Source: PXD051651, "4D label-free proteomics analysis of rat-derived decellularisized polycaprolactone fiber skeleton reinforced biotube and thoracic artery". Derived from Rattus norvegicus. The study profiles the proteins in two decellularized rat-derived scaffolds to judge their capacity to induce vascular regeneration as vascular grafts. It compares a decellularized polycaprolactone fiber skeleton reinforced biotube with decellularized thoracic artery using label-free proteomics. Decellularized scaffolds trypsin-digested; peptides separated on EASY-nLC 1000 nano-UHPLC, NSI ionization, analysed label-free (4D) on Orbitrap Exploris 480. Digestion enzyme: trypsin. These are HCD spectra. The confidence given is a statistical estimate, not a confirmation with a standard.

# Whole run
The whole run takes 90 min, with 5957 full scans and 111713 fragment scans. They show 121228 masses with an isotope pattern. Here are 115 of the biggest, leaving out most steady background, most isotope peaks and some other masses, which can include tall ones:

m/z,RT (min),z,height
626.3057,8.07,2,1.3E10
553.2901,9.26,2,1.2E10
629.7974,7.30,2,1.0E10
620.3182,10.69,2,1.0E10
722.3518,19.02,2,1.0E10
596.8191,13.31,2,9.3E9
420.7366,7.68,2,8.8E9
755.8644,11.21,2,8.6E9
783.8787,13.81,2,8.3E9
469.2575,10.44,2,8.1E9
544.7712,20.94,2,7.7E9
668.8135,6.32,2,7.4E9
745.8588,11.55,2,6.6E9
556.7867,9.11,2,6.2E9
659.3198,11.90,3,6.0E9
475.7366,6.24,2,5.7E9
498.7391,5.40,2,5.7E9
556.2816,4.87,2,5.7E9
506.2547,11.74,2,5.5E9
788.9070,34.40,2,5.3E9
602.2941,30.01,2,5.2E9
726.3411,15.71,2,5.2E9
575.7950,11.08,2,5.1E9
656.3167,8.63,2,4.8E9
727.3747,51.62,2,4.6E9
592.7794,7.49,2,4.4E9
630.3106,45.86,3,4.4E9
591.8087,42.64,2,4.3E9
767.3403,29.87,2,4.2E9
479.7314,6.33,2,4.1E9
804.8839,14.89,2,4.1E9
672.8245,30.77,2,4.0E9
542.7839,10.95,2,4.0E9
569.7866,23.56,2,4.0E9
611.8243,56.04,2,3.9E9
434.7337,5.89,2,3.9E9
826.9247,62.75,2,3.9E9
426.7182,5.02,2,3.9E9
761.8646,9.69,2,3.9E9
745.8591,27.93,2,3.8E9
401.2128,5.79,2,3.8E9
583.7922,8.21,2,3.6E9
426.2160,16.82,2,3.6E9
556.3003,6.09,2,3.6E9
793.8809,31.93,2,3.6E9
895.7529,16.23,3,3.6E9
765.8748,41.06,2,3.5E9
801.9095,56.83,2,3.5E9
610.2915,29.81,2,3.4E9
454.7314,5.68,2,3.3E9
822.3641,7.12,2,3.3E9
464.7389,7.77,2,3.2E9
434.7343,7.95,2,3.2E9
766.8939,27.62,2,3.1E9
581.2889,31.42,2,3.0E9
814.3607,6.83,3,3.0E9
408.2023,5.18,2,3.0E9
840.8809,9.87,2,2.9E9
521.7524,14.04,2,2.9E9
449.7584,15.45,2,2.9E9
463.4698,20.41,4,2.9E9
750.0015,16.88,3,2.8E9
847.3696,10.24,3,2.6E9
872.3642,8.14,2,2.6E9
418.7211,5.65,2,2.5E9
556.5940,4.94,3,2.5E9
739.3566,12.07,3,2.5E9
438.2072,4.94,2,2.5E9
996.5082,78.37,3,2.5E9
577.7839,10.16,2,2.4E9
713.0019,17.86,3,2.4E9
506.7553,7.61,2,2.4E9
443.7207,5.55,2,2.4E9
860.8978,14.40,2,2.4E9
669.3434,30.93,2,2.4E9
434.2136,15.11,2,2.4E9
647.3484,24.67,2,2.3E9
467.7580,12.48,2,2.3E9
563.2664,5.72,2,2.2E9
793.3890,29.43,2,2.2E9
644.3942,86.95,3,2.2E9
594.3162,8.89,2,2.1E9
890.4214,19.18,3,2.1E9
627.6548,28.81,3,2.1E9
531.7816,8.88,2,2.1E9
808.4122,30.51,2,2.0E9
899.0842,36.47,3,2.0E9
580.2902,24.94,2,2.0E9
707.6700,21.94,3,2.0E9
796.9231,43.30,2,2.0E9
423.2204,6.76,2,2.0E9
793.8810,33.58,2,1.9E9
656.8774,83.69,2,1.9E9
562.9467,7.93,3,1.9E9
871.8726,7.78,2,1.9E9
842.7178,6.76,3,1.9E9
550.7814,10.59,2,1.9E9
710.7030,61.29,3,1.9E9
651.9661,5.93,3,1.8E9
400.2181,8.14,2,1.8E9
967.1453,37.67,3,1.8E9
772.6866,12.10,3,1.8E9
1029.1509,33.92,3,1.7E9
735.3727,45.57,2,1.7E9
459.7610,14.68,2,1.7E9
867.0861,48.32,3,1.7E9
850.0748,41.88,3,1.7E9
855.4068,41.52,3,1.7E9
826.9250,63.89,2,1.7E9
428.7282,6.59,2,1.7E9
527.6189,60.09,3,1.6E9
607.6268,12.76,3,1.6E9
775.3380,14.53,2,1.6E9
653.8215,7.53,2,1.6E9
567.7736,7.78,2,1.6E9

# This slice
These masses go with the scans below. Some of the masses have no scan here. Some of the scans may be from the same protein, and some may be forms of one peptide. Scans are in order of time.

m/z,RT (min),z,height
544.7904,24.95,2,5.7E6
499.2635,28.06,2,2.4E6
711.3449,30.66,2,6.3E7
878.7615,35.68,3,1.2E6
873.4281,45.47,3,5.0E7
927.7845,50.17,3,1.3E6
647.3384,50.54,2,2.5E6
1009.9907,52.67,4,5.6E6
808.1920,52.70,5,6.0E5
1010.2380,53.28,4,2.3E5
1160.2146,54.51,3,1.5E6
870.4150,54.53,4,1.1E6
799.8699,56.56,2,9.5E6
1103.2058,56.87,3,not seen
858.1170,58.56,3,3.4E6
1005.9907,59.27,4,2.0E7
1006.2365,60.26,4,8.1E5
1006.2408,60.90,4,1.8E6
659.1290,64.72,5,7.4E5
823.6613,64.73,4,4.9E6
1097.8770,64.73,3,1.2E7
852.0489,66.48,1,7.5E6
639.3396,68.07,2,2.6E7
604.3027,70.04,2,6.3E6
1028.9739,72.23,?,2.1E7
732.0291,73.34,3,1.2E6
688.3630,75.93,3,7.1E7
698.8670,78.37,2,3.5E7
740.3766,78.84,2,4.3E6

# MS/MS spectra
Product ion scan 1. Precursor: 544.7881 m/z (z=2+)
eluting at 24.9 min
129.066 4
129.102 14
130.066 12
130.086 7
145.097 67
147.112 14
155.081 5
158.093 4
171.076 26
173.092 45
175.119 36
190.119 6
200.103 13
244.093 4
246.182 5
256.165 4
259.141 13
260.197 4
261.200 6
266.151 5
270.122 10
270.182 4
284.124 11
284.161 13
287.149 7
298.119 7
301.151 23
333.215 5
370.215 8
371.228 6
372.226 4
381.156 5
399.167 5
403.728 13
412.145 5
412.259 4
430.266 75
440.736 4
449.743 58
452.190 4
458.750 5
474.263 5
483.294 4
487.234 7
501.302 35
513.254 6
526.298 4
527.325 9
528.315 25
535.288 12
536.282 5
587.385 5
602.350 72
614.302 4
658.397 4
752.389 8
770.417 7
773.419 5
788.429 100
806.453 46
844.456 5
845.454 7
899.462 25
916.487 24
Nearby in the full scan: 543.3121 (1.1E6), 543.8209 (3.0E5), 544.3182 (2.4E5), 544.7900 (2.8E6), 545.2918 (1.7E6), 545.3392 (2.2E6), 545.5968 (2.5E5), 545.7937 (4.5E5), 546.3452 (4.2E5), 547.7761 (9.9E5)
Sequence: TAQWTAPSVK
Reliability: 0.99
Interpreted peaks:
| m/z | ion |
|---|---|
| 147.11 | y1 |
| 246.18 | y2 |
| 333.22 | y3 |
| 430.27 | y4 |
| 501.30 | y5 |
| 602.35 | y6 |
| 788.43 | y7 |
| 916.49 | y8 |
| 458.75 | y8^2+ |
| 173.09 | b2 |
| 301.15 | b3 |
| 487.23 | b4 |
| 129.10 | y1-18 |
| 130.09 | y1-17 |
| 412.26 | y4-18 |
| 483.29 | y5-18 |
| 770.42 | y7-18 |
| 899.46 | y8-17 |
| 449.74 | y8-18^2+ |
| 155.08 | b2-18 |
| 284.12 | b3-17 |
| 145.10 | a2 |
| 536.28 | parent-17^2+ |
| 200.10 | internal-AQ |
| 266.15 | internal-PSV-18 |
| 284.16 | internal-PSV |

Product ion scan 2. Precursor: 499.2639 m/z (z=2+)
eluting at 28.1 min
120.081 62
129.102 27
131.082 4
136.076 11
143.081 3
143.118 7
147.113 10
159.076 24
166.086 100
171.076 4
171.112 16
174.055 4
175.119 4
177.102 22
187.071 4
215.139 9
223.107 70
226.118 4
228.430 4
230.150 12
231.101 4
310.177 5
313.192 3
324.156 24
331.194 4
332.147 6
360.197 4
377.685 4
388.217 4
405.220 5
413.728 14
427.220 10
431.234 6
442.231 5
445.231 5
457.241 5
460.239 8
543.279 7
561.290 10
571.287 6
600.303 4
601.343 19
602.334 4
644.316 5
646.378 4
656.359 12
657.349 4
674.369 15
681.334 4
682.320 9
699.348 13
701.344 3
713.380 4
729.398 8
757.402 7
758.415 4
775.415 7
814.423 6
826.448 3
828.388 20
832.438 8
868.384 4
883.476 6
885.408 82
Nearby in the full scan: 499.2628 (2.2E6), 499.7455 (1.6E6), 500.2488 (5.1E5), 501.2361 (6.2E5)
Sequence: TKTETITGF
Reliability: 0.99
Interpreted peaks:
| m/z | ion |
|---|---|
| 166.09 | y1 |
| 223.11 | y2 |
| 324.16 | y3 |
| 230.15 | b2 |
| 331.19 | b3 |
| 460.24 | b4 |
| 561.29 | b5 |
| 674.37 | b6 |
| 775.42 | b7 |
| 388.22 | b7^2+ |
| 832.44 | b8 |
| 313.19 | b3-18 |
| 442.23 | b4-18 |
| 543.28 | b5-18 |
| 656.36 | b6-18 |
| 657.35 | b6-17 |
| 757.40 | b7-18 |
| 814.42 | b8-18 |
| 646.38 | a6 |
| 131.08 | internal-TG-28 |
| 159.08 | internal-TG |
| 215.14 | internal-TI |
| 332.15 | internal-TET |
| 445.23 | internal-TETI |
| 120.08 | Imm-F |

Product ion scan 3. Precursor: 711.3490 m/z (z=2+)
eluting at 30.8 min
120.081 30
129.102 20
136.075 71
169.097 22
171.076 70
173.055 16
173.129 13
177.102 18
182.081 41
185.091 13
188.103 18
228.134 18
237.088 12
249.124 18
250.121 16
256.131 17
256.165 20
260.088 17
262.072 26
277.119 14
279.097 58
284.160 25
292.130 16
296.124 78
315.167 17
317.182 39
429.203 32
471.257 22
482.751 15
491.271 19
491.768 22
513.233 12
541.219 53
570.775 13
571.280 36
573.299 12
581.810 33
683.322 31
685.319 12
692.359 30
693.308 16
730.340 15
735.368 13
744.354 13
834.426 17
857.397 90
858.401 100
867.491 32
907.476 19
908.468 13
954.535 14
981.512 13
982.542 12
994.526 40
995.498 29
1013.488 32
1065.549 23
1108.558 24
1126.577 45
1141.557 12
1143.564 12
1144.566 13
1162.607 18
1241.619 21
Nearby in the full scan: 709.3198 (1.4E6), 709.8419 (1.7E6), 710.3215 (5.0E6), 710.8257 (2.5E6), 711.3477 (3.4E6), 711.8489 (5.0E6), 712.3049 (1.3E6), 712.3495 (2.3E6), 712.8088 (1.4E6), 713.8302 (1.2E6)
Sequence: GDSPASSKPVSINY
Reliability: 0.99
Interpreted peaks:
| m/z | ion |
|---|---|
| 182.08 | y1 |
| 296.12 | y2 |
| 692.36 | y6 |
| 907.48 | y8 |
| 994.53 | y9 |
| 1065.55 | y10 |
| 1162.61 | y11 |
| 581.81 | y11^2+ |
| 173.06 | b2 |
| 260.09 | b3 |
| 730.34 | b8 |
| 1013.49 | b11 |
| 1126.58 | b12 |
| 279.10 | y2-17 |
| 573.30 | y11-17^2+ |
| 1108.56 | b12-18 |
| 256.13 | internal-SPA |
| 284.16 | internal-PVS |
| 315.17 | internal-SIN |
| 471.26 | internal-PASSK |
| 136.08 | Imm-Y |

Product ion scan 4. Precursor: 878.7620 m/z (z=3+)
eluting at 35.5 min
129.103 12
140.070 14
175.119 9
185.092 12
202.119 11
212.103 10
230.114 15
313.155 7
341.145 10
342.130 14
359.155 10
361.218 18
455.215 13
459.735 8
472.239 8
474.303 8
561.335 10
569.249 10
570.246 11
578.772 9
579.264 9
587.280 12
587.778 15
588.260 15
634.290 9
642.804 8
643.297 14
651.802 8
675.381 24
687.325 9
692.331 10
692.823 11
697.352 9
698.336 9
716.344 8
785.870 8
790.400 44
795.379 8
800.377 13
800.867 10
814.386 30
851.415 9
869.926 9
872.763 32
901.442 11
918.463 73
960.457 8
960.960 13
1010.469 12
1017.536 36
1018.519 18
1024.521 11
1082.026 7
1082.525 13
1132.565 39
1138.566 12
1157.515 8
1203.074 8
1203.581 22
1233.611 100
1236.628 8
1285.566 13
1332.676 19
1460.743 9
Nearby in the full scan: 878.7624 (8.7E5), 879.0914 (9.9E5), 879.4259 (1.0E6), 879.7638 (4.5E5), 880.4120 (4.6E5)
Sequence: QTEIDKPSQM[Oxidation]QVTDVQDNSISVR
Reliability: 0.90
Other candidates: QTEIDKP[Oxidation]SQMQVTDVQDNSISVR [0.10]
Interpreted peaks, assuming the first:
| m/z | ion |
|---|---|
| 175.12 | y1 |
| 361.22 | y3 |
| 474.30 | y4 |
| 561.34 | y5 |
| 675.38 | y6 |
| 790.40 | y7 |
| 918.46 | y8 |
| 459.74 | y8^2+ |
| 1017.54 | y9 |
| 1132.57 | y10 |
| 1233.61 | y11 |
| 1332.68 | y12 |
| 1460.74 | y13 |
| 960.46 | y17^2+ |
| 1024.52 | y18^2+ |
| 1082.03 | y19^2+ |
| 1138.57 | y20^2+ |
| 1203.07 | y21^2+ |
| 230.11 | b2 |
| 359.16 | b3 |
| 472.24 | b4 |
| 587.78 | b10^2+ |
| 651.80 | b11^2+ |
| 901.44 | y8-17 |
| 212.10 | b2-18 |
| 341.15 | b3-18 |
| 342.13 | b3-17 |
| 455.22 | b4-17 |
| 569.25 | b5-18 |
| 570.25 | b5-17 |
| 697.35 | b6-18 |
| 698.34 | b6-17 |
| 795.38 | b7-17 |
| 1010.47 | b9-17 |
| 1157.52 | b10-17 |
| 578.77 | b10-18^2+ |
| 579.26 | b10-17^2+ |
| 1285.57 | b11-17 |
| 642.80 | b11-18^2+ |
| 643.30 | b11-17^2+ |
| 692.33 | b12-18^2+ |
| 692.82 | b12-17^2+ |
| 800.38 | b14-18^2+ |
| 800.87 | b14-17^2+ |
| 202.12 | a2 |
| 872.76 | parent-18^3+ |
| 185.09 | internal-PS |
| 960.96 | y17^2+ iso1 |
| 1082.53 | y19^2+ iso1 |
| 1203.58 | y21^2+ iso1 |

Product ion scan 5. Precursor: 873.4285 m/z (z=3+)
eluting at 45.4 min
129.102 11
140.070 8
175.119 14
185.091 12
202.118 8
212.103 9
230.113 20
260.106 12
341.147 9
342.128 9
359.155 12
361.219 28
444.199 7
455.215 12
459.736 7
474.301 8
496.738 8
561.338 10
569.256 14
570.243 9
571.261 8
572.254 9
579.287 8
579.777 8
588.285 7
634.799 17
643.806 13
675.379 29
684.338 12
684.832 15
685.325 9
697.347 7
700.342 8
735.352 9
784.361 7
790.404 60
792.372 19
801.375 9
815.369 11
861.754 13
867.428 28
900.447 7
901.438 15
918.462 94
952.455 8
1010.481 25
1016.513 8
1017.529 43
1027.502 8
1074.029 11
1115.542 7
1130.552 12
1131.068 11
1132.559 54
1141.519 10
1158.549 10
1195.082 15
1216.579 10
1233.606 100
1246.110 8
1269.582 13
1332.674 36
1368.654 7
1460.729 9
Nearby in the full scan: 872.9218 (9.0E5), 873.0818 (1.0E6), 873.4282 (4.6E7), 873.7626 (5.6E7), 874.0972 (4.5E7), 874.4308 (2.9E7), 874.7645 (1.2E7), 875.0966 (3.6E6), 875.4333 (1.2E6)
Against scan 4, this peptide measures about 16.00 Da lighter. Shared peaks include scan 4's y7, y8, y8^2+, y9, y10, y11, y12 and y13. Moved by the same mass, divided by the ion's charge: scan 4's b10^2+ to 579.78, b11^2+ to 643.81, y17^2+ to 952.46, y18^2+ to 1016.51, y19^2+ to 1074.03.
Sequence: QTEIDKPSQMQVTDVQDNSISVR
Reliability: 0.99
Interpreted peaks:
| m/z | ion |
|---|---|
| 175.12 | y1 |
| 361.22 | y3 |
| 474.30 | y4 |
| 561.34 | y5 |
| 675.38 | y6 |
| 790.40 | y7 |
| 918.46 | y8 |
| 459.74 | y8^2+ |
| 1017.53 | y9 |
| 1132.56 | y10 |
| 1233.61 | y11 |
| 1332.67 | y12 |
| 1460.73 | y13 |
| 952.46 | y17^2+ |
| 1016.51 | y18^2+ |
| 1074.03 | y19^2+ |
| 1130.55 | y20^2+ |
| 1195.08 | y21^2+ |
| 230.11 | b2 |
| 359.16 | b3 |
| 1027.50 | b9 |
| 1158.55 | b10 |
| 579.78 | b10^2+ |
| 643.81 | b11^2+ |
| 801.38 | b14^2+ |
| 900.45 | y8-18 |
| 901.44 | y8-17 |
| 1115.54 | y10-17 |
| 1216.58 | y11-17 |
| 212.10 | b2-18 |
| 341.15 | b3-18 |
| 342.13 | b3-17 |
| 455.22 | b4-17 |
| 569.26 | b5-18 |
| 570.24 | b5-17 |
| 697.35 | b6-18 |
| 1010.48 | b9-17 |
| 1141.52 | b10-17 |
| 571.26 | b10-17^2+ |
| 1269.58 | b11-17 |
| 634.80 | b11-18^2+ |
| 1368.65 | b12-17 |
| 684.34 | b12-18^2+ |
| 684.83 | b12-17^2+ |
| 735.35 | b13-17^2+ |
| 792.37 | b14-18^2+ |
| 202.12 | a2 |
| 867.43 | parent-18^3+ |
| 185.09 | internal-PS |
| 260.11 | internal-QM |

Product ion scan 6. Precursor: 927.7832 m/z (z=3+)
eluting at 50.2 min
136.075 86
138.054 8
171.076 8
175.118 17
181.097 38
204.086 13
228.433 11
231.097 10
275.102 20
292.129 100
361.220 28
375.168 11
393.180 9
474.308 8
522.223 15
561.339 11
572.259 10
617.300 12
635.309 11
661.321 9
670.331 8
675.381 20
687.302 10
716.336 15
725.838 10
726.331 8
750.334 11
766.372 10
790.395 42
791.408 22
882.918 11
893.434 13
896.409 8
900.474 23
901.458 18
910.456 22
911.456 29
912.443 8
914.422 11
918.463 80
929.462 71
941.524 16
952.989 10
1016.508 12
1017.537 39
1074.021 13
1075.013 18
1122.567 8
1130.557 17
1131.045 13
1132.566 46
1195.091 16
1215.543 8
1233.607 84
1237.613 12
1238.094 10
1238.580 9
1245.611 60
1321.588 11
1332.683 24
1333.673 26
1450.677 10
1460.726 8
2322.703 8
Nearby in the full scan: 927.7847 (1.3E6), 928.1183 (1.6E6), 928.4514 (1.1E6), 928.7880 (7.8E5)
Compared with scan 5, this peptide measures about 163.06 Da heavier. The peaks in common include scan 5's y10, y11, y12, y13, y18^2+, y19^2+, y20^2+ and y21^2+. Moved by the same mass, divided by the ion's charge: scan 5's b2 to 393.18 (b3 here), b3 to 522.22 (b4 here), b10 to 1321.59 (b11 here), b10^2+ to 661.32 (b11^2+ here), b14^2+ to 882.92 (b15^2+ here).
Sequence: YQTEIDKPSQMQVTDVQDNSISVR
Reliability: 0.99
Interpreted peaks:
| m/z | ion |
|---|---|
| 175.12 | y1 |
| 361.22 | y3 |
| 474.31 | y4 |
| 561.34 | y5 |
| 675.38 | y6 |
| 790.40 | y7 |
| 918.46 | y8 |
| 1017.54 | y9 |
| 1132.57 | y10 |
| 1233.61 | y11 |
| 617.30 | y11^2+ |
| 1332.68 | y12 |
| 1460.73 | y13 |
| 1016.51 | y18^2+ |
| 1074.02 | y19^2+ |
| 1130.56 | y20^2+ |
| 1195.09 | y21^2+ |
| 1245.61 | y22^2+ |
| 292.13 | b2 |
| 393.18 | b3 |
| 522.22 | b4 |
| 635.31 | b5 |
| 750.33 | b6 |
| 1321.59 | b11 |
| 661.32 | b11^2+ |
| 882.92 | b15^2+ |
| 275.10 | b2-17 |
| 375.17 | b3-18 |
| 716.34 | b12-18^2+ |
| 766.37 | b13-17^2+ |
| 231.10 | internal-TE |
| 136.08 | Imm-Y |

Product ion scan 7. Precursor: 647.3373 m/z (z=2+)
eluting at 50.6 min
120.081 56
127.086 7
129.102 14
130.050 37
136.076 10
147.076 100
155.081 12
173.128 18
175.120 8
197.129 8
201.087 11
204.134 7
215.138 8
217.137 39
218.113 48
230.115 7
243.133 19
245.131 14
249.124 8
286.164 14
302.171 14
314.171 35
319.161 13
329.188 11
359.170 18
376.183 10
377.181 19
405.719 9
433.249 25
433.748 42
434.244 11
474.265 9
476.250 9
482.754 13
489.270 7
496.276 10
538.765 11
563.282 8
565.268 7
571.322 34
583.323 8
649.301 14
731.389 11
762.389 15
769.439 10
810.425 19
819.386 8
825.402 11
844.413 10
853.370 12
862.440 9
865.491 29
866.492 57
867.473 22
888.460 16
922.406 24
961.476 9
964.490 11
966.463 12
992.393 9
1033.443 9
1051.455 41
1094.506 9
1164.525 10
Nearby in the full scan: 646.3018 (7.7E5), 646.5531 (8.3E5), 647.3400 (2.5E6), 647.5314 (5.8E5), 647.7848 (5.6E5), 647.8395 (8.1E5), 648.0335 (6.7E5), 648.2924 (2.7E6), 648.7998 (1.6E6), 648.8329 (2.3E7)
Sequence: FTQVSPTTLTAQ
Reliability: 0.99
Interpreted peaks:
| m/z | ion |
|---|---|
| 147.08 | y1 |
| 218.11 | y2 |
| 319.16 | y3 |
| 731.39 | y7 |
| 249.12 | b2 |
| 377.18 | b3 |
| 476.25 | b4 |
| 563.28 | b5 |
| 130.05 | y1-17 |
| 201.09 | y2-17 |
| 359.17 | b3-18 |
| 844.41 | b8-18 |
| 120.08 | Imm-F |

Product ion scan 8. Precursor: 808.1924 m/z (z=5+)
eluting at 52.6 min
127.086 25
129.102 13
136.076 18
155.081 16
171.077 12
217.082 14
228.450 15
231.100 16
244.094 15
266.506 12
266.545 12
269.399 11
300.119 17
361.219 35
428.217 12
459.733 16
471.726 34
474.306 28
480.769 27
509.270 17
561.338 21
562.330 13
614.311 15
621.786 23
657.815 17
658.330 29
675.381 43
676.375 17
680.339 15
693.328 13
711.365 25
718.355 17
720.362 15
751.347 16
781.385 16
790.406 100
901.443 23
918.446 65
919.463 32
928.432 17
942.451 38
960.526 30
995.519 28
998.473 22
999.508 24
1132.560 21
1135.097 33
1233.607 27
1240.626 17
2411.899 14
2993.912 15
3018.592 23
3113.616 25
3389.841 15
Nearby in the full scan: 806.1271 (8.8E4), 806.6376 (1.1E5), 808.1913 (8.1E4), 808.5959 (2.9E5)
Compared with scan 4, this peptide measures about 1402.66 Da heavier. The peaks in common include that scan's y3, y4, y5, y6, y7, y8^2+, y10 and y11.
Sequence: GDSPASSKPVSINYQTEIDKPSQM[Oxidation]QVTDVQDNSISVR
Reliability: 0.90
Interpreted peaks:
| m/z | ion |
|---|---|
| 361.22 | y3 |
| 474.31 | y4 |
| 561.34 | y5 |
| 675.38 | y6 |
| 790.41 | y7 |
| 459.73 | y8^2+ |
| 509.27 | y9^2+ |
| 1132.56 | y10 |
| 1233.61 | y11 |
| 1240.63 | b13 |
| 901.44 | y8-17 |
| 999.51 | y9-18 |
| 658.33 | y12-17^2+ |
| 217.08 | internal-TD |
| 231.10 | internal-TE |
| 244.09 | internal-QD |
| 300.12 | internal-DSP |
| 428.22 | internal-DKPS |
| 136.08 | Imm-Y |

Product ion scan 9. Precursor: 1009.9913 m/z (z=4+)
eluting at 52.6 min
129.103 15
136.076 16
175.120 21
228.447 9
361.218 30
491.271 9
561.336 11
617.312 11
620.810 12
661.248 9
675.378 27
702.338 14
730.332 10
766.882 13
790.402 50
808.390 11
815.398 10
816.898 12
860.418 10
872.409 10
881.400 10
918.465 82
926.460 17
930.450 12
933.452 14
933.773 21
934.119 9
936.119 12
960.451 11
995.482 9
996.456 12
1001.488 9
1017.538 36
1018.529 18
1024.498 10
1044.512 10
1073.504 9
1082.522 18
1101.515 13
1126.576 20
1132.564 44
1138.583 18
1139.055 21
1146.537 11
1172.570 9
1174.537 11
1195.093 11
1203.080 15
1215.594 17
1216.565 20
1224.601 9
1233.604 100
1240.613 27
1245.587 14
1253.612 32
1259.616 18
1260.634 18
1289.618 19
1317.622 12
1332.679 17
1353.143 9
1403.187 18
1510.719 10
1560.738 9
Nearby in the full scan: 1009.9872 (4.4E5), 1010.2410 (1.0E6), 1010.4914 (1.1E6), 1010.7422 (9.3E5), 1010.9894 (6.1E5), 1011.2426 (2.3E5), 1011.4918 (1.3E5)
Same neutral mass as scan 8, at another charge and at about the same time. Shared peaks include that scan's b13, y3, y5, y6, y7, y10 and y11.
Sequence: GDSPASSKPVSINYQTEIDKPSQM[Oxidation]QVTDVQDNSISVR
Reliability: 0.99
Interpreted peaks:
| m/z | ion |
|---|---|
| 175.12 | y1 |
| 361.22 | y3 |
| 561.34 | y5 |
| 675.38 | y6 |
| 790.40 | y7 |
| 918.47 | y8 |
| 1017.54 | y9 |
| 1132.56 | y10 |
| 1233.60 | y11 |
| 617.31 | y11^2+ |
| 1332.68 | y12 |
| 960.45 | y17^2+ |
| 1024.50 | y18^2+ |
| 1138.58 | y20^2+ |
| 1203.08 | y21^2+ |
| 1253.61 | y22^2+ |
| 1317.62 | y23^2+ |
| 730.33 | b8 |
| 926.46 | b10 |
| 1126.58 | b12 |
| 1240.61 | b13 |
| 620.81 | b13^2+ |
| 702.34 | b14^2+ |
| 816.90 | b16^2+ |
| 995.48 | b19^2+ |
| 1215.59 | b23^2+ |
| 1353.14 | b25^2+ |
| 1510.72 | b28^2+ |
| 1216.57 | y11-17 |
| 1073.50 | y19-17^2+ |
| 996.46 | b11-17 |
| 808.39 | b16-17^2+ |
| 872.41 | b17-18^2+ |
| 136.08 | Imm-Y |

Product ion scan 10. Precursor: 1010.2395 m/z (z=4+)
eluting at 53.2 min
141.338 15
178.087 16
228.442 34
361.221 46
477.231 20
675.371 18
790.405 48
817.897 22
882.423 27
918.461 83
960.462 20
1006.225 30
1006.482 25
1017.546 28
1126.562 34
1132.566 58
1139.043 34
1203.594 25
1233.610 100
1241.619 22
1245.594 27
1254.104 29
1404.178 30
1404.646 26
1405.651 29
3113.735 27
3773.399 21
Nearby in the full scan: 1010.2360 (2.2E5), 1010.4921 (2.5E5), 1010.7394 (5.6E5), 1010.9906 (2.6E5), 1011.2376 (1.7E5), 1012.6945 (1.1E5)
Relative to scan 9, the neutral mass is about 0.99 Da heavier. Shared peaks include scan 9's y3, y6, y7, y8, y9, y10, y11 and y17^2+. Shifted by that mass: that scan's b13 to 1241.62.
Sequence: GDSPASSKPVSIN[Deamidated]YQTEIDKPSQM[Oxidation]QVTDVQDNSISVR
Reliability: 0.50
Other candidates: GDSPASSKPVSINYQTEIDKPSQM[Oxidation]QVTDVQDNSISVR selected as M+1 [0.25]
Interpreted peaks, assuming the first:
| m/z | ion |
|---|---|
| 361.22 | y3 |
| 675.37 | y6 |
| 790.41 | y7 |
| 918.46 | y8 |
| 1017.55 | y9 |
| 1132.57 | y10 |
| 1233.61 | y11 |
| 960.46 | y17^2+ |
| 1126.56 | b12 |
| 1241.62 | b13 |
| 1404.65 | b14 |
| 1405.65 | b14 iso1 |

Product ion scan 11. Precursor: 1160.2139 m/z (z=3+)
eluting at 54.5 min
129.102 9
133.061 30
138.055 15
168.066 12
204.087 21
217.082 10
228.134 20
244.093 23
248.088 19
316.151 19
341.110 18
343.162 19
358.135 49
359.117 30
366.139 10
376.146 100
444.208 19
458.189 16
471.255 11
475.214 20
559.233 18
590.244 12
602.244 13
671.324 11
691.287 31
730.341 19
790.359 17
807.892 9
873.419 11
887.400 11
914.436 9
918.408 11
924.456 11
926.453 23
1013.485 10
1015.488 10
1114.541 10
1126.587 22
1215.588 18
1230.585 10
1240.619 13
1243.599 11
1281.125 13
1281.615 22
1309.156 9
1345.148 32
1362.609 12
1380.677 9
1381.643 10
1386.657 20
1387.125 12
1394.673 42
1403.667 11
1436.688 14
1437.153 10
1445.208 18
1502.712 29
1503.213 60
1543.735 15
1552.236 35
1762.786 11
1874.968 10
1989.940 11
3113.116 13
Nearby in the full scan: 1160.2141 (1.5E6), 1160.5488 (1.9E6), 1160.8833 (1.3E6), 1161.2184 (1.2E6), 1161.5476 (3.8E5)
Relative to scan 3, this peptide measures about 2056.94 Da heavier. The peaks in common include scan 3's b8, b11 and b12.
Sequence: GDSPASSKPVSINYQTEIDKPSQMQVTDVQDN
Reliability: 0.99
Interpreted peaks:
| m/z | ion |
|---|---|
| 133.06 | y1 |
| 248.09 | y2 |
| 376.15 | y3 |
| 475.21 | y4 |
| 590.24 | y5 |
| 691.29 | y6 |
| 790.36 | y7 |
| 918.41 | y8 |
| 602.24 | b7 |
| 730.34 | b8 |
| 926.45 | b10 |
| 1013.49 | b11 |
| 1126.59 | b12 |
| 1240.62 | b13 |
| 1403.67 | b14 |
| 1989.94 | b19 |
| 1215.59 | b23^2+ |
| 1281.13 | b24^2+ |
| 1345.15 | b25^2+ |
| 1394.67 | b26^2+ |
| 1445.21 | b27^2+ |
| 1502.71 | b28^2+ |
| 1552.24 | b29^2+ |
| 358.14 | y3-18 |
| 359.12 | y3-17 |
| 458.19 | y4-17 |
| 1386.66 | b14-17 |
| 807.89 | b16-18^2+ |
| 1436.69 | b27-17^2+ |
| 1543.74 | b29-17^2+ |
| 217.08 | internal-TD |
| 228.13 | internal-IN |
| 244.09 | internal-QD |
| 316.15 | internal-VTD |
| 343.16 | internal-DVQ |
| 444.21 | internal-QVTD |
| 471.26 | internal-PASSK |
| 1503.21 | b28^2+ iso1 |

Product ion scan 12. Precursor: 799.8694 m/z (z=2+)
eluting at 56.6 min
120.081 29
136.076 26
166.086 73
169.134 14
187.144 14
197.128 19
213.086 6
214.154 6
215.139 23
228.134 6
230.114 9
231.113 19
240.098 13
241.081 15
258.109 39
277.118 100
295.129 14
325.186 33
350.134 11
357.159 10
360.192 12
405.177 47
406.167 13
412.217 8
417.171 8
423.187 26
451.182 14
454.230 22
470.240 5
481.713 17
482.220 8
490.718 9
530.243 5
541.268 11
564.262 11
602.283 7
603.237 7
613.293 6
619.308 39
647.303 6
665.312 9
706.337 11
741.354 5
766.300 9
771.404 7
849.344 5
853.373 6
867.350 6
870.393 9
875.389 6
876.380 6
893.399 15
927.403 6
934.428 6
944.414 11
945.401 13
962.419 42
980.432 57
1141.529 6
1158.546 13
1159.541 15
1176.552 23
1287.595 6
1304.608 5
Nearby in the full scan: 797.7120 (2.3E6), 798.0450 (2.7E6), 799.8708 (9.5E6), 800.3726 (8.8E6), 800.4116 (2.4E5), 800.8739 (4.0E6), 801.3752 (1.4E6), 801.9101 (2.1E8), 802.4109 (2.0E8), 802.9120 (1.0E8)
Sequence: ITYGETGGNSPVQEF
Reliability: 0.99
Interpreted peaks:
| m/z | ion |
|---|---|
| 166.09 | y1 |
| 295.13 | y2 |
| 423.19 | y3 |
| 619.31 | y5 |
| 706.34 | y6 |
| 934.43 | y9 |
| 215.14 | b2 |
| 564.26 | b5 |
| 665.31 | b6 |
| 893.40 | b9 |
| 980.43 | b10 |
| 1176.55 | b12 |
| 1304.61 | b13 |
| 277.12 | y2-18 |
| 405.18 | y3-18 |
| 602.28 | y5-17 |
| 197.13 | b2-18 |
| 360.19 | b3-18 |
| 647.30 | b6-18 |
| 875.39 | b9-18 |
| 876.38 | b9-17 |
| 962.42 | b10-18 |
| 1158.55 | b12-18 |
| 1287.60 | b13-17 |
| 187.14 | a2 |
| 228.13 | internal-VQ |
| 230.11 | internal-QE-28 |
| 240.10 | internal-QE-18 |
| 258.11 | internal-QE |
| 325.19 | internal-PVQ |
| 350.13 | internal-YGE |
| 412.22 | internal-SPVQ |
| 451.18 | internal-TYGE |
| 454.23 | internal-PVQE |
| 120.08 | Imm-F |
| 136.08 | Imm-Y |
| 1159.54 | b12-18 iso1 |

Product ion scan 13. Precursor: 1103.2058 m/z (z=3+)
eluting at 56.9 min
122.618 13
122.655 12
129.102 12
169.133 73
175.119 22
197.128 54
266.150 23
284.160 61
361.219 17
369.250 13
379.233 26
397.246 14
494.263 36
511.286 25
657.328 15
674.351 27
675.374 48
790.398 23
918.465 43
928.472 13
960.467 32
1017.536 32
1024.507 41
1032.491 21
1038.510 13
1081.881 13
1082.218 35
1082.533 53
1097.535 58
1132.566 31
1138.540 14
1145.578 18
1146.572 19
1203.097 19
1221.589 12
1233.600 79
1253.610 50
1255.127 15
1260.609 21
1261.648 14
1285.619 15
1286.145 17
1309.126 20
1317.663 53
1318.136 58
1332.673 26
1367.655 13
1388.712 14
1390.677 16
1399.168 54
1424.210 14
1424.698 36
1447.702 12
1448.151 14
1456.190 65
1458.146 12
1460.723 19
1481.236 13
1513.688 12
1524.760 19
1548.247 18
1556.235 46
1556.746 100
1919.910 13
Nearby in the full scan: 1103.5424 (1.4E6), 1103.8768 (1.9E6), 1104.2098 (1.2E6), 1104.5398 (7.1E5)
Compared with scan 4, this peptide measures about 673.33 Da heavier. The peaks in common include scan 4's y9, y10, y11, y12, y13, y17^2+, y18^2+ and y21^2+. Shifted by that mass: that scan's b3 to 1032.49 (b9 here), b4 to 1145.58 (b10 here).
Sequence: PVSINYQTEIDKPSQM[Oxidation]QVTDVQDNSISVR
Reliability: 0.70
Other candidates: PVSINYQTEIDKP[Oxidation]SQMQVTDVQDNSISVR [0.25]
Interpreted peaks, assuming the first:
| m/z | ion |
|---|---|
| 175.12 | y1 |
| 361.22 | y3 |
| 675.37 | y6 |
| 790.40 | y7 |
| 918.47 | y8 |
| 1017.54 | y9 |
| 1132.57 | y10 |
| 1233.60 | y11 |
| 1332.67 | y12 |
| 1460.72 | y13 |
| 1919.91 | y17 |
| 960.47 | y17^2+ |
| 1024.51 | y18^2+ |
| 1203.10 | y21^2+ |
| 1253.61 | y22^2+ |
| 1399.17 | y24^2+ |
| 1456.19 | y25^2+ |
| 1556.24 | y27^2+ |
| 197.13 | b2 |
| 284.16 | b3 |
| 397.25 | b4 |
| 511.29 | b5 |
| 674.35 | b6 |
| 1032.49 | b9 |
| 1145.58 | b10 |
| 1260.61 | b11 |
| 1388.71 | b12 |
| 1309.13 | y23-17^2+ |
| 1390.68 | y24-17^2+ |
| 1447.70 | y25-17^2+ |
| 266.15 | b3-18 |
| 379.23 | b4-18 |
| 494.26 | b5-17 |
| 657.33 | b6-17 |
| 169.13 | a2 |
| 369.25 | a4 |
| 1081.88 | parent-64^3+ |
| 1097.54 | parent-17^3+ |
| 1082.22 | parent-64^3+ iso1 |
| 1146.57 | b10 iso1 |
| 1556.75 | y27^2+ iso1 |

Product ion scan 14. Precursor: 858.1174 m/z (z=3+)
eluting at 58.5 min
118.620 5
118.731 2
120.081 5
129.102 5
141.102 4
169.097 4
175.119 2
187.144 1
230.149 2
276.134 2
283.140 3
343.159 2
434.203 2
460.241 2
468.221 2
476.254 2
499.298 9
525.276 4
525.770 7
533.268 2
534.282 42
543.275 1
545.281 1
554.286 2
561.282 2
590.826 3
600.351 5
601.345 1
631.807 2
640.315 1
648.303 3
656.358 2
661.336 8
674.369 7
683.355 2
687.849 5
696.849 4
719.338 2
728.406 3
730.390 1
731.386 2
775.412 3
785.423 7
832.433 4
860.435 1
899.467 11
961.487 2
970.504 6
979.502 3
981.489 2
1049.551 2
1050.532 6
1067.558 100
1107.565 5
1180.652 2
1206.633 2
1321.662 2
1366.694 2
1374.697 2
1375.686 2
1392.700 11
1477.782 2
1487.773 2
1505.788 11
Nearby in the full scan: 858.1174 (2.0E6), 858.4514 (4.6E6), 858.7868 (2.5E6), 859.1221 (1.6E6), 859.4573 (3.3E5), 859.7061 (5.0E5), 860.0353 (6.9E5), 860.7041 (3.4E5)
Against scan 2, this peptide measures about 1574.82 Da heavier. Shared peaks include that scan's b2, b4, b5, b6, b7 and b8.
Sequence: TKTETITGFQVDAIPANGQTPVQR
Reliability: 0.99
Interpreted peaks:
| m/z | ion |
|---|---|
| 175.12 | y1 |
| 499.30 | y4 |
| 600.35 | y5 |
| 728.41 | y6 |
| 785.42 | y7 |
| 899.47 | y8 |
| 970.50 | y9 |
| 1067.56 | y10 |
| 534.28 | y10^2+ |
| 1180.65 | y11 |
| 590.83 | y11^2+ |
| 1366.69 | y13 |
| 230.15 | b2 |
| 460.24 | b4 |
| 561.28 | b5 |
| 674.37 | b6 |
| 775.41 | b7 |
| 832.43 | b8 |
| 979.50 | b9 |
| 1107.57 | b10 |
| 554.29 | b10^2+ |
| 1206.63 | b11 |
| 1321.66 | b12 |
| 661.34 | b12^2+ |
| 1392.70 | b13 |
| 696.85 | b13^2+ |
| 1505.79 | b14 |
| 1049.55 | y10-18 |
| 1050.53 | y10-17 |
| 525.28 | y10-18^2+ |
| 525.77 | y10-17^2+ |
| 543.28 | b5-18 |
| 656.36 | b6-18 |
| 961.49 | b9-18 |
| 545.28 | b10-18^2+ |
| 1374.70 | b13-18 |
| 1375.69 | b13-17 |
| 687.85 | b13-18^2+ |
| 1487.77 | b14-18 |
| 1477.78 | a14 |
| 141.10 | internal-PA-28 |
| 169.10 | internal-PA |
| 276.13 | internal-FQ |
| 283.14 | internal-PAN |
| 343.16 | internal-QVD |
| 434.20 | internal-TGFQ |
| 468.22 | internal-PANGQ |
| 120.08 | Imm-F |

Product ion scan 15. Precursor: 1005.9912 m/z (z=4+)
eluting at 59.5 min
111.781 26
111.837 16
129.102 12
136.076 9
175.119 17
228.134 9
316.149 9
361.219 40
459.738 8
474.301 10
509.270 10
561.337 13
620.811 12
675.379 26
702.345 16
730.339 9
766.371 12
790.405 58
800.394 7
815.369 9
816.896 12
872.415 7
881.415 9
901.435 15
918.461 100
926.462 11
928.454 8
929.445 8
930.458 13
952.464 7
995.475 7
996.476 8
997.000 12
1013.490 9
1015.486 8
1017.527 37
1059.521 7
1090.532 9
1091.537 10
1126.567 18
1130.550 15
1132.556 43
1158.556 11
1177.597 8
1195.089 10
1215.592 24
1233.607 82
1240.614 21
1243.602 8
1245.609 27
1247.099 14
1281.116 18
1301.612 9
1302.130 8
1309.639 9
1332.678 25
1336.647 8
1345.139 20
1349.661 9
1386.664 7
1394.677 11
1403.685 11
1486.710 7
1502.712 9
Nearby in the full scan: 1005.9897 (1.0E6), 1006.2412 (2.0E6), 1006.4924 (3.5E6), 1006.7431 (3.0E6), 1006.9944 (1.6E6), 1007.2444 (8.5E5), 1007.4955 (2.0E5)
Against scan 8, the neutral mass is about 15.99 Da lighter. Shared peaks include scan 8's y4, y5, y6, y7, y8^2+, y9^2+, y10 and y11.
Sequence: GDSPASSKPVSINYQTEIDKPSQMQVTDVQDNSISVR
Reliability: 0.99
Interpreted peaks:
| m/z | ion |
|---|---|
| 175.12 | y1 |
| 361.22 | y3 |
| 474.30 | y4 |
| 561.34 | y5 |
| 675.38 | y6 |
| 790.41 | y7 |
| 918.46 | y8 |
| 459.74 | y8^2+ |
| 1017.53 | y9 |
| 509.27 | y9^2+ |
| 1132.56 | y10 |
| 1233.61 | y11 |
| 1332.68 | y12 |
| 952.46 | y17^2+ |
| 1130.55 | y20^2+ |
| 1195.09 | y21^2+ |
| 1245.61 | y22^2+ |
| 1309.64 | y23^2+ |
| 730.34 | b8 |
| 926.46 | b10 |
| 1013.49 | b11 |
| 1126.57 | b12 |
| 1240.61 | b13 |
| 620.81 | b13^2+ |
| 1403.69 | b14 |
| 702.35 | b14^2+ |
| 766.37 | b15^2+ |
| 816.90 | b16^2+ |
| 881.42 | b17^2+ |
| 995.48 | b19^2+ |
| 1059.52 | b20^2+ |
| 1215.59 | b23^2+ |
| 1281.12 | b24^2+ |
| 1345.14 | b25^2+ |
| 1394.68 | b26^2+ |
| 1502.71 | b28^2+ |
| 901.44 | y8-17 |
| 996.48 | b11-17 |
| 1386.66 | b14-17 |
| 872.42 | b17-18^2+ |
| 929.45 | b18-17^2+ |
| 1336.65 | b25-17^2+ |
| 228.13 | internal-IN |
| 316.15 | internal-VTD |
| 136.08 | Imm-Y |

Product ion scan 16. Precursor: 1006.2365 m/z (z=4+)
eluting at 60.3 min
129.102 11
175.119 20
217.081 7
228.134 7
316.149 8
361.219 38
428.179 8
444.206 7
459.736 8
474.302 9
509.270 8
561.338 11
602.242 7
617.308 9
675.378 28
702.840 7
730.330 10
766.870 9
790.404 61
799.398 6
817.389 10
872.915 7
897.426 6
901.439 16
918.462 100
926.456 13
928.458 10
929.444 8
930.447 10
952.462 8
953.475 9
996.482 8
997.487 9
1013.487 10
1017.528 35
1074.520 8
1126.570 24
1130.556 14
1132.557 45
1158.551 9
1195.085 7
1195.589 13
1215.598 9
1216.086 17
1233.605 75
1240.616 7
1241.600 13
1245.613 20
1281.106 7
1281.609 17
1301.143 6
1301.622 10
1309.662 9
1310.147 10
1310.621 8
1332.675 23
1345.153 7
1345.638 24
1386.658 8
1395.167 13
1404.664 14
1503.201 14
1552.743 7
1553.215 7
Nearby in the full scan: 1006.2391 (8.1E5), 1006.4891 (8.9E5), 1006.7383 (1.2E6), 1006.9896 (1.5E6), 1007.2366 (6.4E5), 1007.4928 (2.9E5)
Compared with scan 15, the neutral mass is about 0.98 Da heavier. Recurring here: that scan's y9^2+, y10, y11, y12, y17^2+, y20^2+, y21^2+ and y22^2+. Moved by the same mass, divided by the ion's charge: that scan's b13 to 1241.60, b14 to 1404.66, b14^2+ to 702.84, b15^2+ to 766.87, b16^2+ to 817.39.
Sequence: GDSPASSKPVSIN[Deamidated]YQTEIDKPSQMQVTDVQDNSISVR
Reliability: 0.98
Interpreted peaks:
| m/z | ion |
|---|---|
| 175.12 | y1 |
| 361.22 | y3 |
| 474.30 | y4 |
| 561.34 | y5 |
| 675.38 | y6 |
| 790.40 | y7 |
| 918.46 | y8 |
| 459.74 | y8^2+ |
| 1017.53 | y9 |
| 509.27 | y9^2+ |
| 1132.56 | y10 |
| 1233.61 | y11 |
| 617.31 | y11^2+ |
| 1332.68 | y12 |
| 952.46 | y17^2+ |
| 1130.56 | y20^2+ |
| 1195.09 | y21^2+ |
| 1245.61 | y22^2+ |
| 428.18 | b5 |
| 602.24 | b7 |
| 730.33 | b8 |
| 926.46 | b10 |
| 1013.49 | b11 |
| 1126.57 | b12 |
| 1241.60 | b13 |
| 1404.66 | b14 |
| 702.84 | b14^2+ |
| 766.87 | b15^2+ |
| 817.39 | b16^2+ |
| 1216.09 | b23^2+ |
| 1281.61 | b24^2+ |
| 1345.64 | b25^2+ |
| 897.43 | b25^3+ |
| 1395.17 | b26^2+ |
| 930.45 | b26^3+ |
| 1503.20 | b28^2+ |
| 1552.74 | b29^2+ |
| 901.44 | y8-17 |
| 1215.60 | y11-18 |
| 1386.66 | b14-18 |
| 872.92 | b17-18^2+ |
| 929.44 | b18-18^2+ |
| 217.08 | internal-TD |
| 228.13 | internal-QV |
| 316.15 | internal-SIN[Deamidated] |
| 444.21 | internal-QVTD |
| 1195.59 | y21^2+ iso1 |

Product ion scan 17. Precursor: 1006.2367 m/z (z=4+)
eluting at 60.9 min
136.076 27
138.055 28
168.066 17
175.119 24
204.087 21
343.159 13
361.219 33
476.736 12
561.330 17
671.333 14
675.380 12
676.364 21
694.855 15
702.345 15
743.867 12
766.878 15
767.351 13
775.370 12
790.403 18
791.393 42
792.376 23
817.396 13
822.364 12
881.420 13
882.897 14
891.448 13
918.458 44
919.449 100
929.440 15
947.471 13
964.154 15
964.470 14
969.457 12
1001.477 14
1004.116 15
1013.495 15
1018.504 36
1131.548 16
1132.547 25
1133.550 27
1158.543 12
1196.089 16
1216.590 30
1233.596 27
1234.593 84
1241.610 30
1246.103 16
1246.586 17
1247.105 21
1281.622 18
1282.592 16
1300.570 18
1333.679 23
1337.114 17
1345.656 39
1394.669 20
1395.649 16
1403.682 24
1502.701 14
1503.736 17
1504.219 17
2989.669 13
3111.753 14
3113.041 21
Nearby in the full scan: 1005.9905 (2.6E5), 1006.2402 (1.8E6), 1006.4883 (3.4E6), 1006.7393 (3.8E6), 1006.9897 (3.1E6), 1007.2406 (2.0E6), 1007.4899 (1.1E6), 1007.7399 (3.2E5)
Same precursor as scan 16. A modification may sit on another residue here, which would move the fragments between the two sites. Recurring here: scan 16's b11, y1, y3 and y5.
Sequence: GDSPASSKPVSINYQTEIDKPSQMQVTDVQDN[Deamidated]SISVR
Reliability: 0.80
Other candidates: GDSPASSKPVSINYQTEIDKPSQMQVTDVQ[Deamidated]DNSISVR [0.05]
Interpreted peaks, assuming the first:
| m/z | ion |
|---|---|
| 175.12 | y1 |
| 361.22 | y3 |
| 561.33 | y5 |
| 676.36 | y6 |
| 791.39 | y7 |
| 919.45 | y8 |
| 1018.50 | y9 |
| 1133.55 | y10 |
| 1234.59 | y11 |
| 1333.68 | y12 |
| 1246.10 | y22^2+ |
| 1013.50 | b11 |
| 1403.68 | b14 |
| 702.35 | b14^2+ |
| 881.42 | b17^2+ |
| 1394.67 | b26^2+ |
| 1502.70 | b28^2+ |
| 1001.48 | y9-17 |
| 1216.59 | y11-18 |
| 929.44 | b18-17^2+ |
| 136.08 | Imm-Y |

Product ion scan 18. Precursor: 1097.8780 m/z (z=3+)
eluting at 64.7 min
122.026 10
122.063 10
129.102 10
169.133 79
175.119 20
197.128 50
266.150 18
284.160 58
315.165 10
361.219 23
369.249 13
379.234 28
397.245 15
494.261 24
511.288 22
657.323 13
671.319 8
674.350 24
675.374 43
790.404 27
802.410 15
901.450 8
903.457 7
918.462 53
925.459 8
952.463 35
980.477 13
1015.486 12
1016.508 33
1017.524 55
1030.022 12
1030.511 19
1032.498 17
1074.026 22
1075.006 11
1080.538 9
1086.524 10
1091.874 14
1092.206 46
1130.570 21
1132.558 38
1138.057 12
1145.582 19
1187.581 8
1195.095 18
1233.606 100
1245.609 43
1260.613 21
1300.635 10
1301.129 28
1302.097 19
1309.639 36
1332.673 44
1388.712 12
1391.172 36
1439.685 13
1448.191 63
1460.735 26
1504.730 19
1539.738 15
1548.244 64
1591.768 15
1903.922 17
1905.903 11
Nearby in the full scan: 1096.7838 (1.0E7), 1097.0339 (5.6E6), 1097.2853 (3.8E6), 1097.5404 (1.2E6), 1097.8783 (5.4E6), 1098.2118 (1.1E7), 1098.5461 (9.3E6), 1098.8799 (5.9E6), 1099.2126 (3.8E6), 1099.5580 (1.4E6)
Compared with scan 6, the neutral mass is about 510.28 Da heavier. Recurring here: scan 6's y11, y12, y13, y18^2+, y19^2+, y20^2+, y21^2+ and y22^2+. Shifted by that mass: that scan's b2 to 802.41 (b7 here), b3 to 903.46 (b8 here), b4 to 1032.50 (b9 here), b5 to 1145.58 (b10 here), b6 to 1260.61 (b11 here).
Sequence: PVSINYQTEIDKPSQMQVTDVQDNSISVR
Reliability: 0.99
Interpreted peaks:
| m/z | ion |
|---|---|
| 175.12 | y1 |
| 361.22 | y3 |
| 675.37 | y6 |
| 790.40 | y7 |
| 918.46 | y8 |
| 1017.52 | y9 |
| 1132.56 | y10 |
| 1233.61 | y11 |
| 1332.67 | y12 |
| 1460.74 | y13 |
| 1591.77 | y14 |
| 1903.92 | y17 |
| 952.46 | y17^2+ |
| 1016.51 | y18^2+ |
| 1074.03 | y19^2+ |
| 1130.57 | y20^2+ |
| 1195.10 | y21^2+ |
| 1245.61 | y22^2+ |
| 1309.64 | y23^2+ |
| 1391.17 | y24^2+ |
| 1448.19 | y25^2+ |
| 1504.73 | y26^2+ |
| 1548.24 | y27^2+ |
| 197.13 | b2 |
| 284.16 | b3 |
| 397.25 | b4 |
| 511.29 | b5 |
| 674.35 | b6 |
| 802.41 | b7 |
| 903.46 | b8 |
| 1032.50 | b9 |
| 1145.58 | b10 |
| 1260.61 | b11 |
| 1388.71 | b12 |
| 980.48 | b17^2+ |
| 1080.54 | b19^2+ |
| 1138.06 | b20^2+ |
| 1187.58 | b21^2+ |
| 1301.13 | y23-17^2+ |
| 1439.69 | y25-17^2+ |
| 1539.74 | y27-17^2+ |
| 266.15 | b3-18 |
| 379.23 | b4-18 |
| 494.26 | b5-17 |
| 657.32 | b6-17 |
| 169.13 | a2 |
| 369.25 | a4 |
| 1091.87 | parent-18^3+ |
| 1092.21 | parent-17^3+ |
| 315.17 | internal-SIN |
| 671.32 | internal-PSQMQV |

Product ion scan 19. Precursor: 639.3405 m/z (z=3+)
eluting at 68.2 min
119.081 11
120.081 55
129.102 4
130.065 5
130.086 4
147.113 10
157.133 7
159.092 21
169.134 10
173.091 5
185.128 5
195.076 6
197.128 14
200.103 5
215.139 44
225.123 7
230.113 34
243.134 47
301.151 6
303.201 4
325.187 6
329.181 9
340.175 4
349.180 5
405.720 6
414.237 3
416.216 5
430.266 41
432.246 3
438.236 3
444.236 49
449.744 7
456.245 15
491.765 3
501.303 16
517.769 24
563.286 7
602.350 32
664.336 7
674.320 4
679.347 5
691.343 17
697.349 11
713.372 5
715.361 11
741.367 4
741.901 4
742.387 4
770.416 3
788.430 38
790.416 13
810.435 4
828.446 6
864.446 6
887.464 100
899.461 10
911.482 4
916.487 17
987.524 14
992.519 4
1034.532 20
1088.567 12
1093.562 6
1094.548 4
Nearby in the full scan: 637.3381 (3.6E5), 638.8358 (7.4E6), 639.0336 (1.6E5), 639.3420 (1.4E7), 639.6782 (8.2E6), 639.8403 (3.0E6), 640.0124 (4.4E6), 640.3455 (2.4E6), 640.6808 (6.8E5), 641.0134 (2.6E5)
Compared with scan 1, the neutral mass is about 827.44 Da heavier. Shared peaks include that scan's y1, y4, y5, y6, y7 and y8.
Sequence: TQVSPTTLTAQWTAPSVK
Reliability: 0.99
Interpreted peaks:
| m/z | ion |
|---|---|
| 147.11 | y1 |
| 430.27 | y4 |
| 501.30 | y5 |
| 602.35 | y6 |
| 788.43 | y7 |
| 916.49 | y8 |
| 987.52 | y9 |
| 1088.57 | y10 |
| 230.11 | b2 |
| 329.18 | b3 |
| 416.22 | b4 |
| 715.36 | b7 |
| 828.45 | b8 |
| 129.10 | y1-18 |
| 130.09 | y1-17 |
| 770.42 | y7-18 |
| 899.46 | y8-17 |
| 449.74 | y8-18^2+ |
| 741.90 | y14-18^2+ |
| 742.39 | y14-17^2+ |
| 697.35 | b7-18 |
| 810.44 | b8-18 |
| 911.48 | b9-18 |
| 301.15 | internal-TAQ |
| 414.24 | internal-LTAQ |
| 159.09 | Imm-W |

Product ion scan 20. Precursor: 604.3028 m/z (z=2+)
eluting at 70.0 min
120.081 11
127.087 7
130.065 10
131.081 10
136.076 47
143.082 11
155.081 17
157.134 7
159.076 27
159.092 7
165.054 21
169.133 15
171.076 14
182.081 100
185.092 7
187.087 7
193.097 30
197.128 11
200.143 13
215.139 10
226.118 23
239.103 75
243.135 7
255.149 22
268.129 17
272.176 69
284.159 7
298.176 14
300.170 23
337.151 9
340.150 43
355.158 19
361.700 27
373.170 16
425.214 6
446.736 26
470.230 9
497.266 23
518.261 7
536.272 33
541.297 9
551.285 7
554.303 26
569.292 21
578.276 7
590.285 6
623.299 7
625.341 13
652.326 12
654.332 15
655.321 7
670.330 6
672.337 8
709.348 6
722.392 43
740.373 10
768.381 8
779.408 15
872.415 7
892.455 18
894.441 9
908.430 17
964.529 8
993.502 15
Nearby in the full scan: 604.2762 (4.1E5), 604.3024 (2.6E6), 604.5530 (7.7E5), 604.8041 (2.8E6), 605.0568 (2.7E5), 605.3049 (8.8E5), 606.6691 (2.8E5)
Sequence: WLPSTSPVTGY
Reliability: 0.99
Interpreted peaks:
| m/z | ion |
|---|---|
| 182.08 | y1 |
| 239.10 | y2 |
| 340.15 | y3 |
| 536.27 | y5 |
| 623.30 | y6 |
| 908.43 | y9 |
| 300.17 | b2 |
| 672.34 | b6 |
| 518.26 | y5-18 |
| 272.18 | a2 |
| 284.16 | internal-SPV |
| 298.18 | internal-LPS |
| 373.17 | internal-PSTS |
| 569.29 | internal-PSTSPV |
| 136.08 | Imm-Y |
| 159.09 | Imm-W |

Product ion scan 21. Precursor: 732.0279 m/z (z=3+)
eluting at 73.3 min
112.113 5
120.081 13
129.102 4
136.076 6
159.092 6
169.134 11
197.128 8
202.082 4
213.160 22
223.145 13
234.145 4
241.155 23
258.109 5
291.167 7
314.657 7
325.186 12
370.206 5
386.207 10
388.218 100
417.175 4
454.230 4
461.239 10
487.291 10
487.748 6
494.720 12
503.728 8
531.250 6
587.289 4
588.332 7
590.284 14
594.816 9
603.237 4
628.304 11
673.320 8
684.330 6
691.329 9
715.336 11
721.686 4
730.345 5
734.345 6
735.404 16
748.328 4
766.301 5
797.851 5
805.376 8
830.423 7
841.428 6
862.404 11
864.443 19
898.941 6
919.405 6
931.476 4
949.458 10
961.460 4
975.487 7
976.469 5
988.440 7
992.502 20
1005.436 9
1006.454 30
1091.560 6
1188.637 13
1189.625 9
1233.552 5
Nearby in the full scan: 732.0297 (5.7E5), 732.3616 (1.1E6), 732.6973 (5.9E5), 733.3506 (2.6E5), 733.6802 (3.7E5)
Sequence: [Delta:H(2)C(2)]-ITYGETGGNSPVQEFTVPGSK
Reliability: 0.85
Interpreted peaks:
| m/z | ion |
|---|---|
| 234.15 | y2 |
| 291.17 | y3 |
| 388.22 | y4 |
| 487.29 | y5 |
| 588.33 | y6 |
| 735.40 | y7 |
| 864.44 | y8 |
| 992.50 | y9 |
| 1091.56 | y10 |
| 1188.64 | y11 |
| 594.82 | y11^2+ |
| 241.16 | b2 |
| 461.24 | b4 |
| 590.28 | b5 |
| 691.33 | b6 |
| 805.38 | b8 |
| 919.41 | b9 |
| 1006.45 | b10 |
| 129.10 | y1-18 |
| 370.21 | y4-18 |
| 975.49 | y9-17 |
| 487.75 | y9-18^2+ |
| 223.15 | b2-18 |
| 386.21 | b3-18 |
| 673.32 | b6-18 |
| 730.35 | b7-18 |
| 988.44 | b10-18 |
| 112.11 | a1 |
| 213.16 | a2 |
| 169.13 | internal-PV-28 |
| 197.13 | internal-PV |
| 202.08 | internal-NS |
| 258.11 | internal-QE |
| 325.19 | internal-PVQ |
| 454.23 | internal-PVQE |
| 120.08 | Imm-F |
| 136.08 | Imm-Y |

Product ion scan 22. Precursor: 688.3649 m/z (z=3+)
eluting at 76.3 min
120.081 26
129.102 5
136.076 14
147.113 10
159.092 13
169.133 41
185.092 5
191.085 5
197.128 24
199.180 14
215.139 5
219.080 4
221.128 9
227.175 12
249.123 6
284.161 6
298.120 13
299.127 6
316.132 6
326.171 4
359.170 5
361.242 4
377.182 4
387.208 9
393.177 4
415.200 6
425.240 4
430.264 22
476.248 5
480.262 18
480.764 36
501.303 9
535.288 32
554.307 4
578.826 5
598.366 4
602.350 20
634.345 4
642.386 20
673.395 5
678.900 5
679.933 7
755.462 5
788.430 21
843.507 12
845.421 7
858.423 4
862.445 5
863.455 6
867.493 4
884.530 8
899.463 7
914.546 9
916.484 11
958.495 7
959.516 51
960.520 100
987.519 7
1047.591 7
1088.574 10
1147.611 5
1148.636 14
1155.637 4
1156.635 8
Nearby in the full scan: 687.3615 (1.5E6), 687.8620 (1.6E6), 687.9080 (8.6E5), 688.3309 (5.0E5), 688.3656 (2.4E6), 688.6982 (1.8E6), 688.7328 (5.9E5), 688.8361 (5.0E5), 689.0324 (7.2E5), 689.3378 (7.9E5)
Against scan 19, the neutral mass is about 147.07 Da heavier. The peaks in common include that scan's y1, y4, y5, y6, y7, y8, y9 and y10. Moved by the same mass: scan 19's b2 to 377.18 (b3 here), b3 to 476.25 (b4 here).
Sequence: FTQVSPTTLTAQWTAPSVK
Reliability: 0.99
Interpreted peaks:
| m/z | ion |
|---|---|
| 147.11 | y1 |
| 430.26 | y4 |
| 501.30 | y5 |
| 602.35 | y6 |
| 788.43 | y7 |
| 916.48 | y8 |
| 987.52 | y9 |
| 1088.57 | y10 |
| 249.12 | b2 |
| 377.18 | b3 |
| 476.25 | b4 |
| 1147.61 | b11 |
| 129.10 | y1-18 |
| 899.46 | y8-17 |
| 359.17 | b3-18 |
| 221.13 | a2 |
| 284.16 | internal-VSP |
| 120.08 | Imm-F |
| 159.09 | Imm-W |
Looks chimeric with: MSPVPDLVPGSFK/2 at m/z 687.36, with b2 219.08, b3 316.13, b4 415.20, y5 535.29, y9 959.52, y11 1155.64

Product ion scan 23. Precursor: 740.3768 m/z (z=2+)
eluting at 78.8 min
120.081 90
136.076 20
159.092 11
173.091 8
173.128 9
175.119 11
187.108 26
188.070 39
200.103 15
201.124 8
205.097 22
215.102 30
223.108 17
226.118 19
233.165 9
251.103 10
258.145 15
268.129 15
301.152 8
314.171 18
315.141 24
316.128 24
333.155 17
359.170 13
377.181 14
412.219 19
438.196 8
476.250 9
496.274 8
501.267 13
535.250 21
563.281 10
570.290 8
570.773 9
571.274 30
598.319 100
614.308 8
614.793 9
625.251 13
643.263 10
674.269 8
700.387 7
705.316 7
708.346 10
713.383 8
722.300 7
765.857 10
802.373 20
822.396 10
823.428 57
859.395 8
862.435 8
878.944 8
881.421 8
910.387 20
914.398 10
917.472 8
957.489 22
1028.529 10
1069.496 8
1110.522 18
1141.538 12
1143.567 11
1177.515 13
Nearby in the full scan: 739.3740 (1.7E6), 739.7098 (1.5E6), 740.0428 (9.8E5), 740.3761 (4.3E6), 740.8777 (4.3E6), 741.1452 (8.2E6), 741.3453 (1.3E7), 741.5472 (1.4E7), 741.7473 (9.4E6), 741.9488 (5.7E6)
Against scan 7, the neutral mass is about 186.08 Da heavier. The peaks in common include that scan's b3, b4 and b5. Moved by the same mass: scan 7's y1 to 333.16 (y2 here), y7 to 917.47 (y8 here).
Sequence: FTQVSPTTLTAQW
Reliability: 0.95
Interpreted peaks:
| m/z | ion |
|---|---|
| 205.10 | y1 |
| 333.16 | y2 |
| 917.47 | y8 |
| 377.18 | b3 |
| 476.25 | b4 |
| 563.28 | b5 |
| 862.44 | b8 |
| 316.13 | y2-17 |
| 359.17 | b3-18 |
| 301.15 | internal-TAQ |
| 412.22 | internal-QVSP |
| 120.08 | Imm-F |
| 159.09 | Imm-W |

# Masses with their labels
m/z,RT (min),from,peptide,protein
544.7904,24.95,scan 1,TAQWTAPSVK,Fn1
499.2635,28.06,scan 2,TKTETITGF,Fn1
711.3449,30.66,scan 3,GDSPASSKPVSINY,Fn1
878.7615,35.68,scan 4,QTEIDKPSQM[Oxidation]QVTDVQDNSISVR (site uncertain),Fn1
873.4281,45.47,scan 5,QTEIDKPSQMQVTDVQDNSISVR,Fn1
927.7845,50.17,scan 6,YQTEIDKPSQMQVTDVQDNSISVR,Fn1
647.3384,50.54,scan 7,FTQVSPTTLTAQ,Fn1
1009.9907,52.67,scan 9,GDSPASSKPVSINYQTEIDKPSQM[Oxidation]QVTDVQDNSISVR,Fn1
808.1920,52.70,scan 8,GDSPASSKPVSINYQTEIDKPSQM[Oxidation]QVTDVQDNSISVR,Fn1
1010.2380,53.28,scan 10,GDSPASSKPVSIN[Deamidated]YQTEIDKPSQM[Oxidation]QVTDVQDNSISVR (uncertain),"Fn1, if the peptide is right"
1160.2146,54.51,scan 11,GDSPASSKPVSINYQTEIDKPSQMQVTDVQDN,Fn1
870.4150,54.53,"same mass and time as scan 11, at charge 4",GDSPASSKPVSINYQTEIDKPSQMQVTDVQDN,Fn1
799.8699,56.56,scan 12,ITYGETGGNSPVQEF,Fn1
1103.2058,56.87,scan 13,PVSINYQTEIDKPSQM[Oxidation]QVTDVQDNSISVR (site uncertain),Fn1
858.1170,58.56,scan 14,TKTETITGFQVDAIPANGQTPVQR,Fn1
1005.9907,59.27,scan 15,GDSPASSKPVSINYQTEIDKPSQMQVTDVQDNSISVR,Fn1
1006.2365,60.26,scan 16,GDSPASSKPVSIN[Deamidated]YQTEIDKPSQMQVTDVQDNSISVR,Fn1
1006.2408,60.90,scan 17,GDSPASSKPVSINYQTEIDKPSQMQVTDVQDN[Deamidated]SISVR (site uncertain),Fn1
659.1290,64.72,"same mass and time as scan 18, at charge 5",PVSINYQTEIDKPSQMQVTDVQDNSISVR,Fn1
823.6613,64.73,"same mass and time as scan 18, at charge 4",PVSINYQTEIDKPSQMQVTDVQDNSISVR,Fn1
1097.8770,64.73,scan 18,PVSINYQTEIDKPSQMQVTDVQDNSISVR,Fn1
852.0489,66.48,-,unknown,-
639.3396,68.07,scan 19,TQVSPTTLTAQWTAPSVK,Fn1
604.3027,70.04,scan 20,WLPSTSPVTGY,Fn1
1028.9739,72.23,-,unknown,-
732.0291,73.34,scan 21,[Delta:H(2)C(2)]-ITYGETGGNSPVQEFTVPGSK,Fn1
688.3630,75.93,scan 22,FTQVSPTTLTAQWTAPSVK,Fn1
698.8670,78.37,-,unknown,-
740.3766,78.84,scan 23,FTQVSPTTLTAQW,Fn1

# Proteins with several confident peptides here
- Scans 1, 2, 3, 4, 5, 6, 7, 8, 9, 11, 12, 13, 14, 15, 16, 17, 18, 19, 20, 21, 22 and 23: 16 peptides of Fibronectin (Fn1, P04937). These scans cover residues 1570-1590, 1615-1662, 1820-1838 and 1926-1949 of its 2477 residues. Scan 10 may belong here too.